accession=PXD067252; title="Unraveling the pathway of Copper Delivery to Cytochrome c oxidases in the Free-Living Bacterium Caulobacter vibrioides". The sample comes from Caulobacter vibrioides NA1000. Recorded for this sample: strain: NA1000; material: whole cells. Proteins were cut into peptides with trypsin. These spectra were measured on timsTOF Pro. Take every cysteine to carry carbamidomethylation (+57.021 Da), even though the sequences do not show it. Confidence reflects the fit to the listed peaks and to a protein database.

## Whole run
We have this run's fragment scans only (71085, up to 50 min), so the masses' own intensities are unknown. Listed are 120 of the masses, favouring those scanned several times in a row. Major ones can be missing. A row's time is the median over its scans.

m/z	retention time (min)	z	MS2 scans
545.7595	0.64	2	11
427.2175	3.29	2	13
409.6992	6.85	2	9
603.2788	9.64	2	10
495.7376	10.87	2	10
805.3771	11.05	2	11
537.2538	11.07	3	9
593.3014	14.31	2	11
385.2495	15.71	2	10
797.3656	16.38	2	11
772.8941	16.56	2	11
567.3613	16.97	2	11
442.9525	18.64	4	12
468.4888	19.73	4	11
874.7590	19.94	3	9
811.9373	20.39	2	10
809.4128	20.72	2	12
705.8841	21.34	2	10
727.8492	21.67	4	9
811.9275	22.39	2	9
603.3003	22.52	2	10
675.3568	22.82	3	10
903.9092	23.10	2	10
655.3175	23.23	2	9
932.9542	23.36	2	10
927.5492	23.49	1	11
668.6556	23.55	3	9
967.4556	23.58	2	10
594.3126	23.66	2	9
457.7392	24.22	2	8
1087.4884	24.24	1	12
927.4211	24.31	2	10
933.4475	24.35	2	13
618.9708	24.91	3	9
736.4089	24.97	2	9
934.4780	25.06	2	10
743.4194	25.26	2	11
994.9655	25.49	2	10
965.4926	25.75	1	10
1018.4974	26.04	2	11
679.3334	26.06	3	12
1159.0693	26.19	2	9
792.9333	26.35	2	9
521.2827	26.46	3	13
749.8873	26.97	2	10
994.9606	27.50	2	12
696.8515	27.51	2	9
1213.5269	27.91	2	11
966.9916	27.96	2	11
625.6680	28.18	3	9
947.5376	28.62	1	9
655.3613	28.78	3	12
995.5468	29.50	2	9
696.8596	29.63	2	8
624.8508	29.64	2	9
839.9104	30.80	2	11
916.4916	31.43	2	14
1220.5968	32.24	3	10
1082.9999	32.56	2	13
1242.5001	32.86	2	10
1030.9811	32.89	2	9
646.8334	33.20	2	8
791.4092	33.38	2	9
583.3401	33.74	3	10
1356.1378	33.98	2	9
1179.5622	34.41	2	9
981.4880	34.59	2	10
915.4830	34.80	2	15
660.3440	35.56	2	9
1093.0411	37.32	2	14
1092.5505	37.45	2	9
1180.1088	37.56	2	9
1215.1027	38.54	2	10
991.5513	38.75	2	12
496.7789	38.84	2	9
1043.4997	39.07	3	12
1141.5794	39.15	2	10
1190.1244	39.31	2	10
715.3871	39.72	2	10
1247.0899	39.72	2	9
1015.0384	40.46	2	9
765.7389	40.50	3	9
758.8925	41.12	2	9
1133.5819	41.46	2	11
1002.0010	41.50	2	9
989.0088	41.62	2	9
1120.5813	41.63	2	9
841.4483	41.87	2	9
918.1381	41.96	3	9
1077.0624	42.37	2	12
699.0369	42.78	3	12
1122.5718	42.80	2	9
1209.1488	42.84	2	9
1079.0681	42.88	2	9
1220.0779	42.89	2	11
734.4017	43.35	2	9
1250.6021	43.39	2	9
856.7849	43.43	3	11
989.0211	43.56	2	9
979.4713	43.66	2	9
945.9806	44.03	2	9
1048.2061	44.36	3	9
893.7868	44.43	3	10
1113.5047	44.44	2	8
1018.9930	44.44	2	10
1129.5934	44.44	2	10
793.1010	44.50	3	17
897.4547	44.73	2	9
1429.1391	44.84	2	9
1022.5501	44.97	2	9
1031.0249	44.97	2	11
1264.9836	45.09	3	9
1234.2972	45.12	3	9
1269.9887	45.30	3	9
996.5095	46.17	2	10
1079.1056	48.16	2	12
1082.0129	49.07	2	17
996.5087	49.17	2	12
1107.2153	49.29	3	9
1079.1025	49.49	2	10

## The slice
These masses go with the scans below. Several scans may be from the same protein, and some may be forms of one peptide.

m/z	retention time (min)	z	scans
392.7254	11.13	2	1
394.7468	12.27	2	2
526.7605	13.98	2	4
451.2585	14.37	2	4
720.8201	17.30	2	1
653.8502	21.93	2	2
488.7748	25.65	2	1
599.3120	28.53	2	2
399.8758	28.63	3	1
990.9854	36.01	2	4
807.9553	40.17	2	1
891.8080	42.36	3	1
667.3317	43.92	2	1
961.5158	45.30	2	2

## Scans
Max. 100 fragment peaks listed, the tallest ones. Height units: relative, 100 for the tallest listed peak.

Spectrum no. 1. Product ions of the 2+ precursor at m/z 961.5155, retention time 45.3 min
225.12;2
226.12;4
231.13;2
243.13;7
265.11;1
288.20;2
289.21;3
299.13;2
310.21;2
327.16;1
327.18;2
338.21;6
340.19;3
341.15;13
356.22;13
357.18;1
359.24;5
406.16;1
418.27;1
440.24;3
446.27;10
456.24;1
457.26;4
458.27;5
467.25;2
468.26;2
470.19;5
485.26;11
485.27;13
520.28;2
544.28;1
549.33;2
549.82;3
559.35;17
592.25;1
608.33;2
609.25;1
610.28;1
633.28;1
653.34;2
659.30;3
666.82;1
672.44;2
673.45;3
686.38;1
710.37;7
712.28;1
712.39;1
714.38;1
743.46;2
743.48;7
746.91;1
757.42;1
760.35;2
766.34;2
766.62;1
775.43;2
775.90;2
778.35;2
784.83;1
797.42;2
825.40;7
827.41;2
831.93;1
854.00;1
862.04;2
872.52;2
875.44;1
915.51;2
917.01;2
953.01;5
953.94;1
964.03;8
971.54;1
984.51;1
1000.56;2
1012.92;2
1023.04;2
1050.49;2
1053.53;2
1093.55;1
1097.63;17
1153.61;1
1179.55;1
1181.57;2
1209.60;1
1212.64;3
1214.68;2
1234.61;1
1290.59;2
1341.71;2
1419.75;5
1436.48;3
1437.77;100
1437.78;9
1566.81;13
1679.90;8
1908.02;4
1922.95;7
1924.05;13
Match: ELLEPQDPQEALLSALR (99%)
From: Uncharacterized protein (CCNA_00478, A0A0H3C6Y3)
Peak assignments:
225.12	b2-H2O+
226.12	internal PQ
243.13	b2+
288.20	y2+
338.21	b3-H2O+
340.19	internal LEP
341.15	internal PQD
356.22	b3+
359.24	y3+
446.27	y4+
457.26	a4+
467.25	b4-H2O+
470.19	internal EPQD
485.26	b4+
549.33	y10++
559.35	y5+
672.44	y6+
710.37	b6+
743.48	y7+
825.40	b7+
831.93	y15-NH3++
872.52	y8+
953.01	prec-NH3++
1000.56	y9+
1050.49	b9+
1097.63	y10+
1179.55	b10+
1212.64	y11+
1419.75	y13-H2O+
1437.77	y13+
1566.81	y14+
1679.90	y15+

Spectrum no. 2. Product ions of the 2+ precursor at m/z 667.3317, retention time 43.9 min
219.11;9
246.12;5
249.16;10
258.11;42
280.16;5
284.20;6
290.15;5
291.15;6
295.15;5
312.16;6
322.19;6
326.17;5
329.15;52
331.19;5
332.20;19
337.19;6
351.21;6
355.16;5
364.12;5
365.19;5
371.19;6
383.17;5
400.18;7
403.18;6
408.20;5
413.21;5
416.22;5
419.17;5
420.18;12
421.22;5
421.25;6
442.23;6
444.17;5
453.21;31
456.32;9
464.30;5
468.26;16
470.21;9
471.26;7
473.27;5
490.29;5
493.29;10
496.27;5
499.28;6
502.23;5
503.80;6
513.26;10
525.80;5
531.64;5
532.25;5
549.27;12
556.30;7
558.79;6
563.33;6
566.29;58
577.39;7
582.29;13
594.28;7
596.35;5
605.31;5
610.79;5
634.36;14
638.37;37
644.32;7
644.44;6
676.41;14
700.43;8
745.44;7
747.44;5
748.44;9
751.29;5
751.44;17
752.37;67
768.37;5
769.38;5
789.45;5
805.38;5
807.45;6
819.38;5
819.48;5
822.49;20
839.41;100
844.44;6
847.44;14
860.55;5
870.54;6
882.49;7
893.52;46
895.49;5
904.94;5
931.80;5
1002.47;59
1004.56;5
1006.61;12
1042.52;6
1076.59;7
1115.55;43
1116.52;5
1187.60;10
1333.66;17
Match: FALYSWIYDR (99%)
From: Uncharacterized protein (CCNA_00478, A0A0H3C6Y3)
Peak assignments:
219.11	b2+
290.15	y2+
332.20	b3+
453.21	y3+
549.27	y4-NH3+
566.29	y4+
582.29	b5+
752.37	y5+
768.37	b6+
839.41	y6+
1002.47	y7+
1115.55	y8+
1333.66	prec+

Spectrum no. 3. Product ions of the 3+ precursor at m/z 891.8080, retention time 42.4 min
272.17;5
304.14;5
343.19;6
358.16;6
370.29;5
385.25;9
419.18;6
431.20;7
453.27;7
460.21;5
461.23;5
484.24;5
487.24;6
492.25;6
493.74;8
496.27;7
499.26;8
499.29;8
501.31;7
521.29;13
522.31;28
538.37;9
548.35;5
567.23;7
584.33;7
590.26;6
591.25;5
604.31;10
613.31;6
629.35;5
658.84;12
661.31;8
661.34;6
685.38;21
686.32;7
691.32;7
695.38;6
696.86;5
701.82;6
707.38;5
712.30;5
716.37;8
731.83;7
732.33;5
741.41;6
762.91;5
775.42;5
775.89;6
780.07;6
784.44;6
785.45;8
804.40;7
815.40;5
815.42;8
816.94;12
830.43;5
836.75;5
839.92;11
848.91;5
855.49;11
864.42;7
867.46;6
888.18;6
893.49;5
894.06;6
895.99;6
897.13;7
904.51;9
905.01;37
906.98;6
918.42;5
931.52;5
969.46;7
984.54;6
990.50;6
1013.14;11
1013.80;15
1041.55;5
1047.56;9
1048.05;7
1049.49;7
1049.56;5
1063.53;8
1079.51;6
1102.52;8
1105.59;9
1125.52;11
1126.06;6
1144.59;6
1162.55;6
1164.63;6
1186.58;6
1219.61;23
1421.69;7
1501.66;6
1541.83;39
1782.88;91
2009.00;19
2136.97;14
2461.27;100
Match: LVPLLEANRPEDEGVWAVYPHLR (90%)
From: LysR-family transcriptional regulator (CCNA_02602, A0A0H3C9I0)
Peak assignments:
343.19	y5++
521.29	y8++
522.31	y4+
685.38	y5+
784.44	y6+
816.94	b15++
855.49	y7+
1041.55	y8+
1126.06	y19++
2009.00	y17+
2461.27	y21+

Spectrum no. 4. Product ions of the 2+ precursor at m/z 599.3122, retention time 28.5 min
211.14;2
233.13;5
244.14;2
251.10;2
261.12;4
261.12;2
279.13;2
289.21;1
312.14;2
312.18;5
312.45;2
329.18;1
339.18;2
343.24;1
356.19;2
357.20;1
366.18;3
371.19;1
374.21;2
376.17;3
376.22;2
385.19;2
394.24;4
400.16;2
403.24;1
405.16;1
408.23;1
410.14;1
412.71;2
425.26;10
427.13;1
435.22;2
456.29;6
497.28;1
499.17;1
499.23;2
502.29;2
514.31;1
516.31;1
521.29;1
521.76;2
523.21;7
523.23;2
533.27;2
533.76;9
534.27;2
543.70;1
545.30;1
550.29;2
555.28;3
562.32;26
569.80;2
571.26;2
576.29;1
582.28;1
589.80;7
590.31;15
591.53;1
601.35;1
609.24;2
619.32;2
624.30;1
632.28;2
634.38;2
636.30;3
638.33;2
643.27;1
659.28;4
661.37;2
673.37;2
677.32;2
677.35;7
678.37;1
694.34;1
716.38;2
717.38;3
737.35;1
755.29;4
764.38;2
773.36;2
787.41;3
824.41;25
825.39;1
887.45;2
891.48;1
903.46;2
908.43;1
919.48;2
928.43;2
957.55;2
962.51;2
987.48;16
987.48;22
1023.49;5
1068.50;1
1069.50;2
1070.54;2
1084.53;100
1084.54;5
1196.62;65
Match: LPYFDHIHR (99%)
From: Glycosyl transferase family protein (CCNA_00502, A0A0H3C700)
Peak assignments:
211.14	b2+
233.13	internal PY-CO
261.12	internal PY
312.18	y2+
339.18	y5++
356.19	b3-H2O+
366.18	internal DHI
374.21	b3+
400.16	internal FDH
408.23	y3-NH3+
412.71	y6++
425.26	y3+
533.76	y8-H2O++
562.32	y4+
590.31	prec-H2O++
636.30	b5+
677.35	y5+
773.36	b6+
824.41	y6+
987.48	y7+
1023.49	b8+
1084.53	y8+

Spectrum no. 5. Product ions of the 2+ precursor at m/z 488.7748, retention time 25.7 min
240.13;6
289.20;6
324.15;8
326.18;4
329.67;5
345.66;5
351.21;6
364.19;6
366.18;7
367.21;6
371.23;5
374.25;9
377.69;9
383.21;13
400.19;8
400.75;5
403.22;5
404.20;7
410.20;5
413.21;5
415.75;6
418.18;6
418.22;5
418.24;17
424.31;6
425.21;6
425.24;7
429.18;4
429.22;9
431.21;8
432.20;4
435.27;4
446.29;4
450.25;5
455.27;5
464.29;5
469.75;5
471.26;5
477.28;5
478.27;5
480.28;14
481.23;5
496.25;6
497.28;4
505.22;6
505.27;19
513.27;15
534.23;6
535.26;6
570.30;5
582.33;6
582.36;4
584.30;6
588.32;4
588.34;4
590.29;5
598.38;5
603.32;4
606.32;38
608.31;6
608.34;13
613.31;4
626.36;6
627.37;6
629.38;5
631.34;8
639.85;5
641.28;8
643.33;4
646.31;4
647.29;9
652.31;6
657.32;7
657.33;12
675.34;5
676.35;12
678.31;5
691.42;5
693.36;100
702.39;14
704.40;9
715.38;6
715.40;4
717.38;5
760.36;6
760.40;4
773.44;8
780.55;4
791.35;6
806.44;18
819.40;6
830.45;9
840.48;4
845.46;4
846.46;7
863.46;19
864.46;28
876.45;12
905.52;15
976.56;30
Match: LGLSTSGVSR (99%)
From: LysR-family transcriptional regulator (CCNA_02602, A0A0H3C9I0)
Peak assignments:
371.23	b4+
418.24	y4+
505.27	y5+
588.32	y6-H2O+
606.32	y6+
675.34	y7-H2O+
693.36	y7+
715.40	b8+
806.44	y8+
845.46	y9-H2O+
863.46	y9+

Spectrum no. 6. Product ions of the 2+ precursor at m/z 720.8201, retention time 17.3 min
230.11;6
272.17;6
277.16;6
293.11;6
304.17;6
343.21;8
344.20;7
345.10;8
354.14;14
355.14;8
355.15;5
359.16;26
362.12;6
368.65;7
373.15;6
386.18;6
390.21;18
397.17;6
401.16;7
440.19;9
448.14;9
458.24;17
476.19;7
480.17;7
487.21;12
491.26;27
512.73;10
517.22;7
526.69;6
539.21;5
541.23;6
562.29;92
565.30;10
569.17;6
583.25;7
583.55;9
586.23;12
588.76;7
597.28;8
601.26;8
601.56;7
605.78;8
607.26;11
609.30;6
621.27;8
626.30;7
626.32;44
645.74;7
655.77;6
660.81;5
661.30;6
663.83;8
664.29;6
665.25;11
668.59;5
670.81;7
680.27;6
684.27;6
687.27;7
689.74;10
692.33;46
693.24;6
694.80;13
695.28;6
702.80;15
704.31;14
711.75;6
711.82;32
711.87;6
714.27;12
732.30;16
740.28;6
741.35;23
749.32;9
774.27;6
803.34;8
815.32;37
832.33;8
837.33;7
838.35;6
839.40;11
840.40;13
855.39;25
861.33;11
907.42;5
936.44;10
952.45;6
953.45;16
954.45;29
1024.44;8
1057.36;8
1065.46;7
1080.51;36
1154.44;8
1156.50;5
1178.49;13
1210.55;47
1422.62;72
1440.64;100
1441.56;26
Match: LDGDGQNDPADAPR (99%)
From: Glycosyl transferase family protein (CCNA_00502, A0A0H3C700)
Peak assignments:
272.17	y2+
343.21	y3+
458.24	y4+
609.30	y6-NH3+
626.32	y6+
655.77	y13-NH3++
664.29	y13++
711.82	prec-H2O++
741.35	y7+
815.32	b8+
855.39	y8+
1440.64	prec+

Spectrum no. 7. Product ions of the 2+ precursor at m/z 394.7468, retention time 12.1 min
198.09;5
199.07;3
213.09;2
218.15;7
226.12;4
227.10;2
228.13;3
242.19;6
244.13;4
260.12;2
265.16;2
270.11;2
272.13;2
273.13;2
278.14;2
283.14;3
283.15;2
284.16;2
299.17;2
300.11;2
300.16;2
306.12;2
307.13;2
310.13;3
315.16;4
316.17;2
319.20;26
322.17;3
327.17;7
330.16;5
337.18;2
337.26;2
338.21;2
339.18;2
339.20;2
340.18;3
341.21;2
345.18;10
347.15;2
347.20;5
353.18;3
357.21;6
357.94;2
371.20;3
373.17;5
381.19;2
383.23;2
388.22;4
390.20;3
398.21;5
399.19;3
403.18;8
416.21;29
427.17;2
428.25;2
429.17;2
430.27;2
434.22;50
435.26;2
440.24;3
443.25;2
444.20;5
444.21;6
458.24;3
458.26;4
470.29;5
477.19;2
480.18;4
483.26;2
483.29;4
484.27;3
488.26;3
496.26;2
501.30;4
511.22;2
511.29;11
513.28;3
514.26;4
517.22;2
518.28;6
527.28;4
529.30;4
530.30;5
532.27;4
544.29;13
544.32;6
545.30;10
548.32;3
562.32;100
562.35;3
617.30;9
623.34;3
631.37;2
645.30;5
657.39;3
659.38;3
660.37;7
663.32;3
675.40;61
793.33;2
Match: LLKDTAK (98%)
From: Glycosyl transferase family protein (CCNA_00502, A0A0H3C700)
Peak assignments:
218.15	y2+
242.19	internal LK
244.13	internal KD
319.20	y3+
327.17	internal KDT-H2O
337.26	b3-H2O+
338.21	y6++
345.18	internal KDT
416.21	y4-H2O+
434.22	y4+
458.26	internal LKDT
470.29	b4+
544.32	y5-H2O+
545.30	y5-NH3+
562.32	y5+
657.39	y6-H2O+
675.40	y6+

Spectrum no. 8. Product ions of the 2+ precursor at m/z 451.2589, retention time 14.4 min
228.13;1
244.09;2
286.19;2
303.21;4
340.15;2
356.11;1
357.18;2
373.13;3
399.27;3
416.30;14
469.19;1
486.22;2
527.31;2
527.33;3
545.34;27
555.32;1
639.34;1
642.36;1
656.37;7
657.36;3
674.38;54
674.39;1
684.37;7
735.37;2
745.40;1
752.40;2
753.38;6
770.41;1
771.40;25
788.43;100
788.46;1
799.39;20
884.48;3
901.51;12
Match: INEELKR (99%)
From: Phenylalanine-4-hydroxylase (phhA, Q9A7V7)
Peak assignments:
228.13	b2+
244.09	internal NE
286.19	y2-NH3+
303.21	y2+
340.15	b3-NH3+
357.18	b3+
373.13	internal NEE
399.27	y3-NH3+
416.30	y3+
469.19	b4-NH3+
486.22	b4+
527.33	y4-H2O+
545.34	y4+
656.37	y5-H2O+
657.36	y5-NH3+
674.38	y5+
770.41	y6-H2O+
771.40	y6-NH3+
788.43	y6+
901.51	prec+

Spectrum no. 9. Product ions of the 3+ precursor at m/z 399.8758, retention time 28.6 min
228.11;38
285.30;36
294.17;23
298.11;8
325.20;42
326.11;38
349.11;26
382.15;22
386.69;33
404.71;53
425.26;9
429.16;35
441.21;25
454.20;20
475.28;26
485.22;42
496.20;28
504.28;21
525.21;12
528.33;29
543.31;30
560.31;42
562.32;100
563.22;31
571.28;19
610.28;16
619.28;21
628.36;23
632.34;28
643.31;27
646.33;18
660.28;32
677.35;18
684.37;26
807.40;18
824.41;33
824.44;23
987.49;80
Same neutral mass as scan 4, in a different charge state and at about the same time. The peaks in common include scan 4's y3+, y4+, y5+, y6+ and y7+.
Match: LPYFDHIHR (99%)
From: Glycosyl transferase family protein (CCNA_00502, A0A0H3C700)
Peak assignments:
294.17	y2-H2O+
425.26	y3+
562.32	y4+
563.22	internal YFDH
677.35	y5+
807.40	y6-NH3+
824.41	y6+
987.49	y7+

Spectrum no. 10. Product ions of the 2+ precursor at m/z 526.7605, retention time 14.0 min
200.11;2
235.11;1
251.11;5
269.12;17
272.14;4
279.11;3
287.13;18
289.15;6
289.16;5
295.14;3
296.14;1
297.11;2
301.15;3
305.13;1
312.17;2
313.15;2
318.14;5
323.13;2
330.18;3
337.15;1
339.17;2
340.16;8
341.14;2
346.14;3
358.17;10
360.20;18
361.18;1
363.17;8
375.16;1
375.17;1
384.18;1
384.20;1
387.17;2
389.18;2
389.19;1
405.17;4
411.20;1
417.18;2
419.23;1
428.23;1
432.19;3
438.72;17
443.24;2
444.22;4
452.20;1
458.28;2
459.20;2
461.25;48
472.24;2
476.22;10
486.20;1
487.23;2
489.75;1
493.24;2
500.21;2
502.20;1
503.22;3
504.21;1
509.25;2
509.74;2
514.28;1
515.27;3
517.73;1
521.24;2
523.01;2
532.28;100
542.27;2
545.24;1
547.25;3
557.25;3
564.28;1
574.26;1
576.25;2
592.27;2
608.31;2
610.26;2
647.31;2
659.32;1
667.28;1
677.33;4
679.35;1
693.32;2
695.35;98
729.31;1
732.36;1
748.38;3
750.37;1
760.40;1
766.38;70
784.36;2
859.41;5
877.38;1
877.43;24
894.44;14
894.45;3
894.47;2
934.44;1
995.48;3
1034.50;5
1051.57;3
Match: GTQAYATAGGR (99%)
From: Phenylalanine-4-hydroxylase (phhA, Q9A7V7)
Peak assignments:
235.11	internal AY
269.12	b3-H2O+
272.14	y3-NH3+
287.13	b3+
289.16	y3+
301.15	internal TQA
330.18	a4+
340.16	b4-H2O+
358.17	b4+
360.20	y4+
363.17	internal QAY
438.72	y9-H2O++
443.24	y5-H2O+
444.22	y5-NH3+
461.25	y5+
493.24	a5+
503.22	b5-H2O+
504.21	b5-NH3+
514.28	y6-H2O+
521.24	b5+
532.28	y6+
564.28	a6+
574.26	b6-H2O+
592.27	b6+
677.33	y7-H2O+
693.32	b7+
695.35	y7+
748.38	y8-H2O+
766.38	y8+
894.44	y9+
995.48	y10+

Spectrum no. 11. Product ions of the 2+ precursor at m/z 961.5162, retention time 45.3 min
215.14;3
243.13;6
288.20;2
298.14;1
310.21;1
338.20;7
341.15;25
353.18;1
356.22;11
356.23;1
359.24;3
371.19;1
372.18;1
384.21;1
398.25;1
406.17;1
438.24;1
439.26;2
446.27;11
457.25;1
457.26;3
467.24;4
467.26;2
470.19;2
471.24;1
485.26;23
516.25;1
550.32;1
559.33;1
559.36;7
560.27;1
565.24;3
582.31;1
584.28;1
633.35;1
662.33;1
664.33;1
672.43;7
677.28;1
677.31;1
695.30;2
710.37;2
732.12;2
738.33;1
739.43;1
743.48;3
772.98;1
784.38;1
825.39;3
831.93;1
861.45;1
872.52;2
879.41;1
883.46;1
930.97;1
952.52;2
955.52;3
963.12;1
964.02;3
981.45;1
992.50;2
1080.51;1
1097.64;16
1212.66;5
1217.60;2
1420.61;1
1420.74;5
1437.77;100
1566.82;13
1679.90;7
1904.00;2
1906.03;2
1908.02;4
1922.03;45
The same precursor as scan 1 and at about the same time. The peaks in common include scan 1's y6+, y7+, y8+, y10+, y11+, y13+, y14+ and y15+.
Match: ELLEPQDPQEALLSALR (99%)
From: Uncharacterized protein (CCNA_00478, A0A0H3C6Y3)
Peak assignments:
215.14	a2+
243.13	b2+
288.20	y2+
338.20	b3-H2O+
341.15	internal PQD
356.22	b3+
359.24	y3+
446.27	y4+
457.26	a4+
467.24	b4-H2O+
470.19	internal EPQD
485.26	b4+
559.36	y5+
582.31	b5+
672.43	y6+
695.30	internal PQDPQE
710.37	b6+
743.48	y7+
825.39	b7+
831.93	y15-NH3++
872.52	y8+
952.52	prec-H2O++
1097.64	y10+
1212.66	y11+
1420.74	y13-NH3+
1437.77	y13+
1566.82	y14+
1679.90	y15+
1922.03	prec+

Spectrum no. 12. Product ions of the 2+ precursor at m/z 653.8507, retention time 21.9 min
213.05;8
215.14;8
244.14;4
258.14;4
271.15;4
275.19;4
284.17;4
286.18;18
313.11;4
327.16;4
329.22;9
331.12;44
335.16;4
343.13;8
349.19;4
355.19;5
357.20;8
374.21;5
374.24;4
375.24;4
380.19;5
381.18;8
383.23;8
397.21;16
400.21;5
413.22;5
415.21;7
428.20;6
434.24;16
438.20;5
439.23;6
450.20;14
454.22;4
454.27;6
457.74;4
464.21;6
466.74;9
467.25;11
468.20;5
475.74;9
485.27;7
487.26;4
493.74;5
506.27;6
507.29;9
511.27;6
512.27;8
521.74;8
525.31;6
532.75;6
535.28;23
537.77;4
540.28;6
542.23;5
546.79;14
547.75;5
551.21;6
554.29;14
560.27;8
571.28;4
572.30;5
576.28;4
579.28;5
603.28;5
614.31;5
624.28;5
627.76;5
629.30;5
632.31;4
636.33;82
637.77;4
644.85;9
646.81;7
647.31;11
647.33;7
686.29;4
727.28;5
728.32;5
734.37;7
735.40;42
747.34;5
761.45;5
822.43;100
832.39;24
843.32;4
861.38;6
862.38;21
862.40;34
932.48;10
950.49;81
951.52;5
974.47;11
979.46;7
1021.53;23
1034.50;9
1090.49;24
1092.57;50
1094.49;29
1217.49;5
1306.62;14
Match: TIAAQSVTTATSR (99%)
From: Cation pump-linked membrane protein fixH (fixH, A0A0H3C9G3)
Peak assignments:
215.14	b2+
244.14	y2-H2O+
286.18	b3+
434.24	y4+
466.74	y9-H2O++
475.74	y9++
485.27	b5+
511.27	y10++
535.28	y5+
546.79	y11++
554.29	b6-H2O+
572.30	b6+
636.33	y6+
644.85	prec-H2O++
735.40	y7+
822.43	y8+
932.48	y9-H2O+
950.49	y9+
1021.53	y10+
1092.57	y11+

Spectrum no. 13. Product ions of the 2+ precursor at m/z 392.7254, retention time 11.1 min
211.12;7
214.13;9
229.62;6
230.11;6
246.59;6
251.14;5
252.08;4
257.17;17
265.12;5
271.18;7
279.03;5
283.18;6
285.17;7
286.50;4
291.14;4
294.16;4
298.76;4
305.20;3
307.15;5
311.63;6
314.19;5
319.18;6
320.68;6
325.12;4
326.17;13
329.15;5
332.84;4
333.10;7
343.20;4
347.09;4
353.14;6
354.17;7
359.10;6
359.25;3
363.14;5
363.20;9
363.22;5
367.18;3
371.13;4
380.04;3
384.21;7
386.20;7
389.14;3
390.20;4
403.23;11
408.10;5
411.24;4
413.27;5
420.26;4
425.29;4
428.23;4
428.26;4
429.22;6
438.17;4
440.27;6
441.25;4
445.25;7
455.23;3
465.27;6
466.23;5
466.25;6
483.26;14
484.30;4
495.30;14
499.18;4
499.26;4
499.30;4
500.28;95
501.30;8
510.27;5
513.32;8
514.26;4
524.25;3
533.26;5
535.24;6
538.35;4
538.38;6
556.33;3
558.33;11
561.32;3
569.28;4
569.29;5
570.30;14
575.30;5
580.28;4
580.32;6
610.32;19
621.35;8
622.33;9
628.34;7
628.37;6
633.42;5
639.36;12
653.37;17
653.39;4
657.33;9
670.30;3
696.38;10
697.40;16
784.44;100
Match: AGRPLDR (80%)
From: Cation pump-linked membrane protein fixH (fixH, A0A0H3C9G3), if the peptide is right
Peak assignments:
257.17	a3+
285.17	b3+
384.21	prec-NH3++
386.20	y3-NH3+
403.23	y3+
483.26	y4-NH3+
495.30	b5+
500.28	y4+
610.32	b6+
639.36	y5-NH3+
696.38	y6-NH3+
784.44	prec+

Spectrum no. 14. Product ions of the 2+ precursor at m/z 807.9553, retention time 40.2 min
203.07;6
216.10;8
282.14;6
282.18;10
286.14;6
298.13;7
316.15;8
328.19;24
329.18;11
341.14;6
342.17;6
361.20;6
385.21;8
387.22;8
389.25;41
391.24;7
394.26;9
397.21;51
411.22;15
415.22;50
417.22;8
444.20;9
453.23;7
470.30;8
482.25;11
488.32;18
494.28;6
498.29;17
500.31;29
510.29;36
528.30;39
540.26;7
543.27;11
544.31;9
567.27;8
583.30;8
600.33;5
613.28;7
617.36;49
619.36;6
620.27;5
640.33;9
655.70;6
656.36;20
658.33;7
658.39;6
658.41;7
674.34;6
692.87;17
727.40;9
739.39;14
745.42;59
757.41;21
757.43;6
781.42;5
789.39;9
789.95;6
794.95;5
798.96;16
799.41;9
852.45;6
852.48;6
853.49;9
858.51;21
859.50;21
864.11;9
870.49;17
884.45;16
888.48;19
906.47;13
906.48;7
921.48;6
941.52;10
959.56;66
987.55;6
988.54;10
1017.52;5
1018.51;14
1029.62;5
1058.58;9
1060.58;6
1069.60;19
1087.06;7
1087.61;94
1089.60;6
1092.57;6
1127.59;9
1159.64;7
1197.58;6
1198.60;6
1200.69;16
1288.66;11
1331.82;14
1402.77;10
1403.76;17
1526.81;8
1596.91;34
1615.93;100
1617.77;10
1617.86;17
Match: VIDSIQTLQEVTLR (99%)
From: Phenylalanine-4-hydroxylase (phhA, Q9A7V7)
Peak assignments:
203.07	internal DS
316.15	internal IDS
328.19	b3+
329.18	internal SIQ
387.22	a4+
389.25	y3+
397.21	b4-H2O+
415.22	b4+
488.32	y4+
500.31	a5+
510.29	b5-H2O+
528.30	b5+
544.31	y9++
600.33	y5-NH3+
617.36	y5+
656.36	b6+
692.87	y12-H2O++
727.40	y6-H2O+
739.39	b7-H2O+
745.42	y6+
757.41	b7+
798.96	prec-H2O++
852.48	b8-H2O+
858.51	y7+
870.49	b8+
959.56	y8+
1069.60	y9-H2O+
1087.61	y9+
1127.59	b10+
1200.69	y10+

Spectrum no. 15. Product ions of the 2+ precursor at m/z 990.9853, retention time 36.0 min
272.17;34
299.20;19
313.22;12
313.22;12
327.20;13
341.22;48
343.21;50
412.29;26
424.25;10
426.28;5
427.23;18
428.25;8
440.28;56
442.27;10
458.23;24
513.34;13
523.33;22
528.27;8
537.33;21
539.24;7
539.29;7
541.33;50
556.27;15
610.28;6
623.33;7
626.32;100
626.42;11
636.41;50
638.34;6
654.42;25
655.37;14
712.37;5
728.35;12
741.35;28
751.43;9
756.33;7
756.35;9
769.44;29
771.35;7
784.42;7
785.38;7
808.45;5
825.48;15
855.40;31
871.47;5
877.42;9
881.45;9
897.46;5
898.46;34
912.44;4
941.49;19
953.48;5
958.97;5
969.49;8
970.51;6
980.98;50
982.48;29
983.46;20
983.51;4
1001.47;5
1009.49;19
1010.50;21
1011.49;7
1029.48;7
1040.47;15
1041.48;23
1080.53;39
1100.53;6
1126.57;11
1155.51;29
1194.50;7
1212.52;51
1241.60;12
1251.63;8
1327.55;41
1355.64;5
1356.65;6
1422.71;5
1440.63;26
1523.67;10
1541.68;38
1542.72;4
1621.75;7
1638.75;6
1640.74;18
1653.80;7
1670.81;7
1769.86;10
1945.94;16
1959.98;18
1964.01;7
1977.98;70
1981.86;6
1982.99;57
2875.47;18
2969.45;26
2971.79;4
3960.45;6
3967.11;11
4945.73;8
Relative to scan 6, the neutral mass is about 540.33 Da heavier. The peaks in common include scan 6's y2+, y3+, y4+, y6+, y7+ and y8+. Shifted by that mass: that scan's b8+ to 1355.64 (b14+ here).
Match: GGIIVTLDGDGQNDPADAPR (99%)
From: Glycosyl transferase family protein (CCNA_00502, A0A0H3C700)
Peak assignments:
272.17	y2+
313.22	a4+
341.22	b4+
343.21	y3+
412.29	a5+
440.28	b5+
458.23	y4+
513.34	a6+
523.33	b6-H2O+
541.33	b6+
626.32	y6+
626.42	a7+
636.41	b7-H2O+
654.42	b7+
741.35	y7+
751.43	b8-H2O+
769.44	b8+
771.35	y15++
808.45	b9-H2O+
855.40	y8+
877.42	y17++
941.49	b10+
982.48	prec-NH3++
983.46	y9+
1040.47	y10+
1126.57	b12+
1155.51	y11+
1194.50	y12-H2O+
1212.52	y12+
1327.55	y13+
1355.64	b14+
1440.63	y14+
1523.67	y15-H2O+
1541.68	y15+
1638.75	b17+
1640.74	y16+
Further peaks fit a co-eluting peptide: NAAGLEATGIAPRPPAIDDE/2 at m/z 989.50, with b5+ 427.23, b6+ 556.27, b8+ 728.35, b9+ 785.38, b10+ 898.46, y8+ 912.44, b11+ 969.49, y9+ 1009.49, y10+ 1080.53, y14+ 1422.71

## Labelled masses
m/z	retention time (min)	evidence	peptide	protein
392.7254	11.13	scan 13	AGRPLDR (uncertain)	fixH, if the peptide is right
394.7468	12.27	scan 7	LLKDTAK	Glycosyl transferase family protein (A0A0H3C700)
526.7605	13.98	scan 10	GTQAYATAGGR	phhA
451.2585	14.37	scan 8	INEELKR	phhA
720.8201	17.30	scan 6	LDGDGQNDPADAPR	Glycosyl transferase family protein (A0A0H3C700)
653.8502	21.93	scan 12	TIAAQSVTTATSR	fixH
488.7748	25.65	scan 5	LGLSTSGVSR	LysR-family transcriptional regulator (A0A0H3C9I0)
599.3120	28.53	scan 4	LPYFDHIHR	Glycosyl transferase family protein (A0A0H3C700)
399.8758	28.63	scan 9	LPYFDHIHR	Glycosyl transferase family protein (A0A0H3C700)
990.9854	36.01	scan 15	GGIIVTLDGDGQNDPADAPR	Glycosyl transferase family protein (A0A0H3C700)
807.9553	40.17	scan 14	VIDSIQTLQEVTLR	phhA
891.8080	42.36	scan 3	LVPLLEANRPEDEGVWAVYPHLR	LysR-family transcriptional regulator (A0A0H3C9I0)
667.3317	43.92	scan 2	FALYSWIYDR	Uncharacterized protein (A0A0H3C6Y3)
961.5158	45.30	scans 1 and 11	ELLEPQDPQEALLSALR	Uncharacterized protein (A0A0H3C6Y3)

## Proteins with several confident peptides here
- Scans 1, 2 and 11: 2 peptides of Uncharacterized protein (CCNA_00478, A0A0H3C6Y3). These scans cover residues 42-58 and 116-125 of its 245 residues.
- Scans 3 and 5: 2 peptides of LysR-family transcriptional regulator (CCNA_02602, A0A0H3C9I0). These scans cover residues 26-35 and 249-271 of its 292 residues.
- Scans 4, 6, 7, 9 and 15: 4 peptides of Glycosyl transferase family protein (CCNA_00502, A0A0H3C700). These scans cover residues 91-110, 152-158 and 175-183 of its 245 residues.
- Scans 8, 10 and 14: 3 peptides of Phenylalanine-4-hydroxylase (phhA, Q9A7V7). These scans cover residues 74-80, 234-247 and 277-287 of its 294 residues.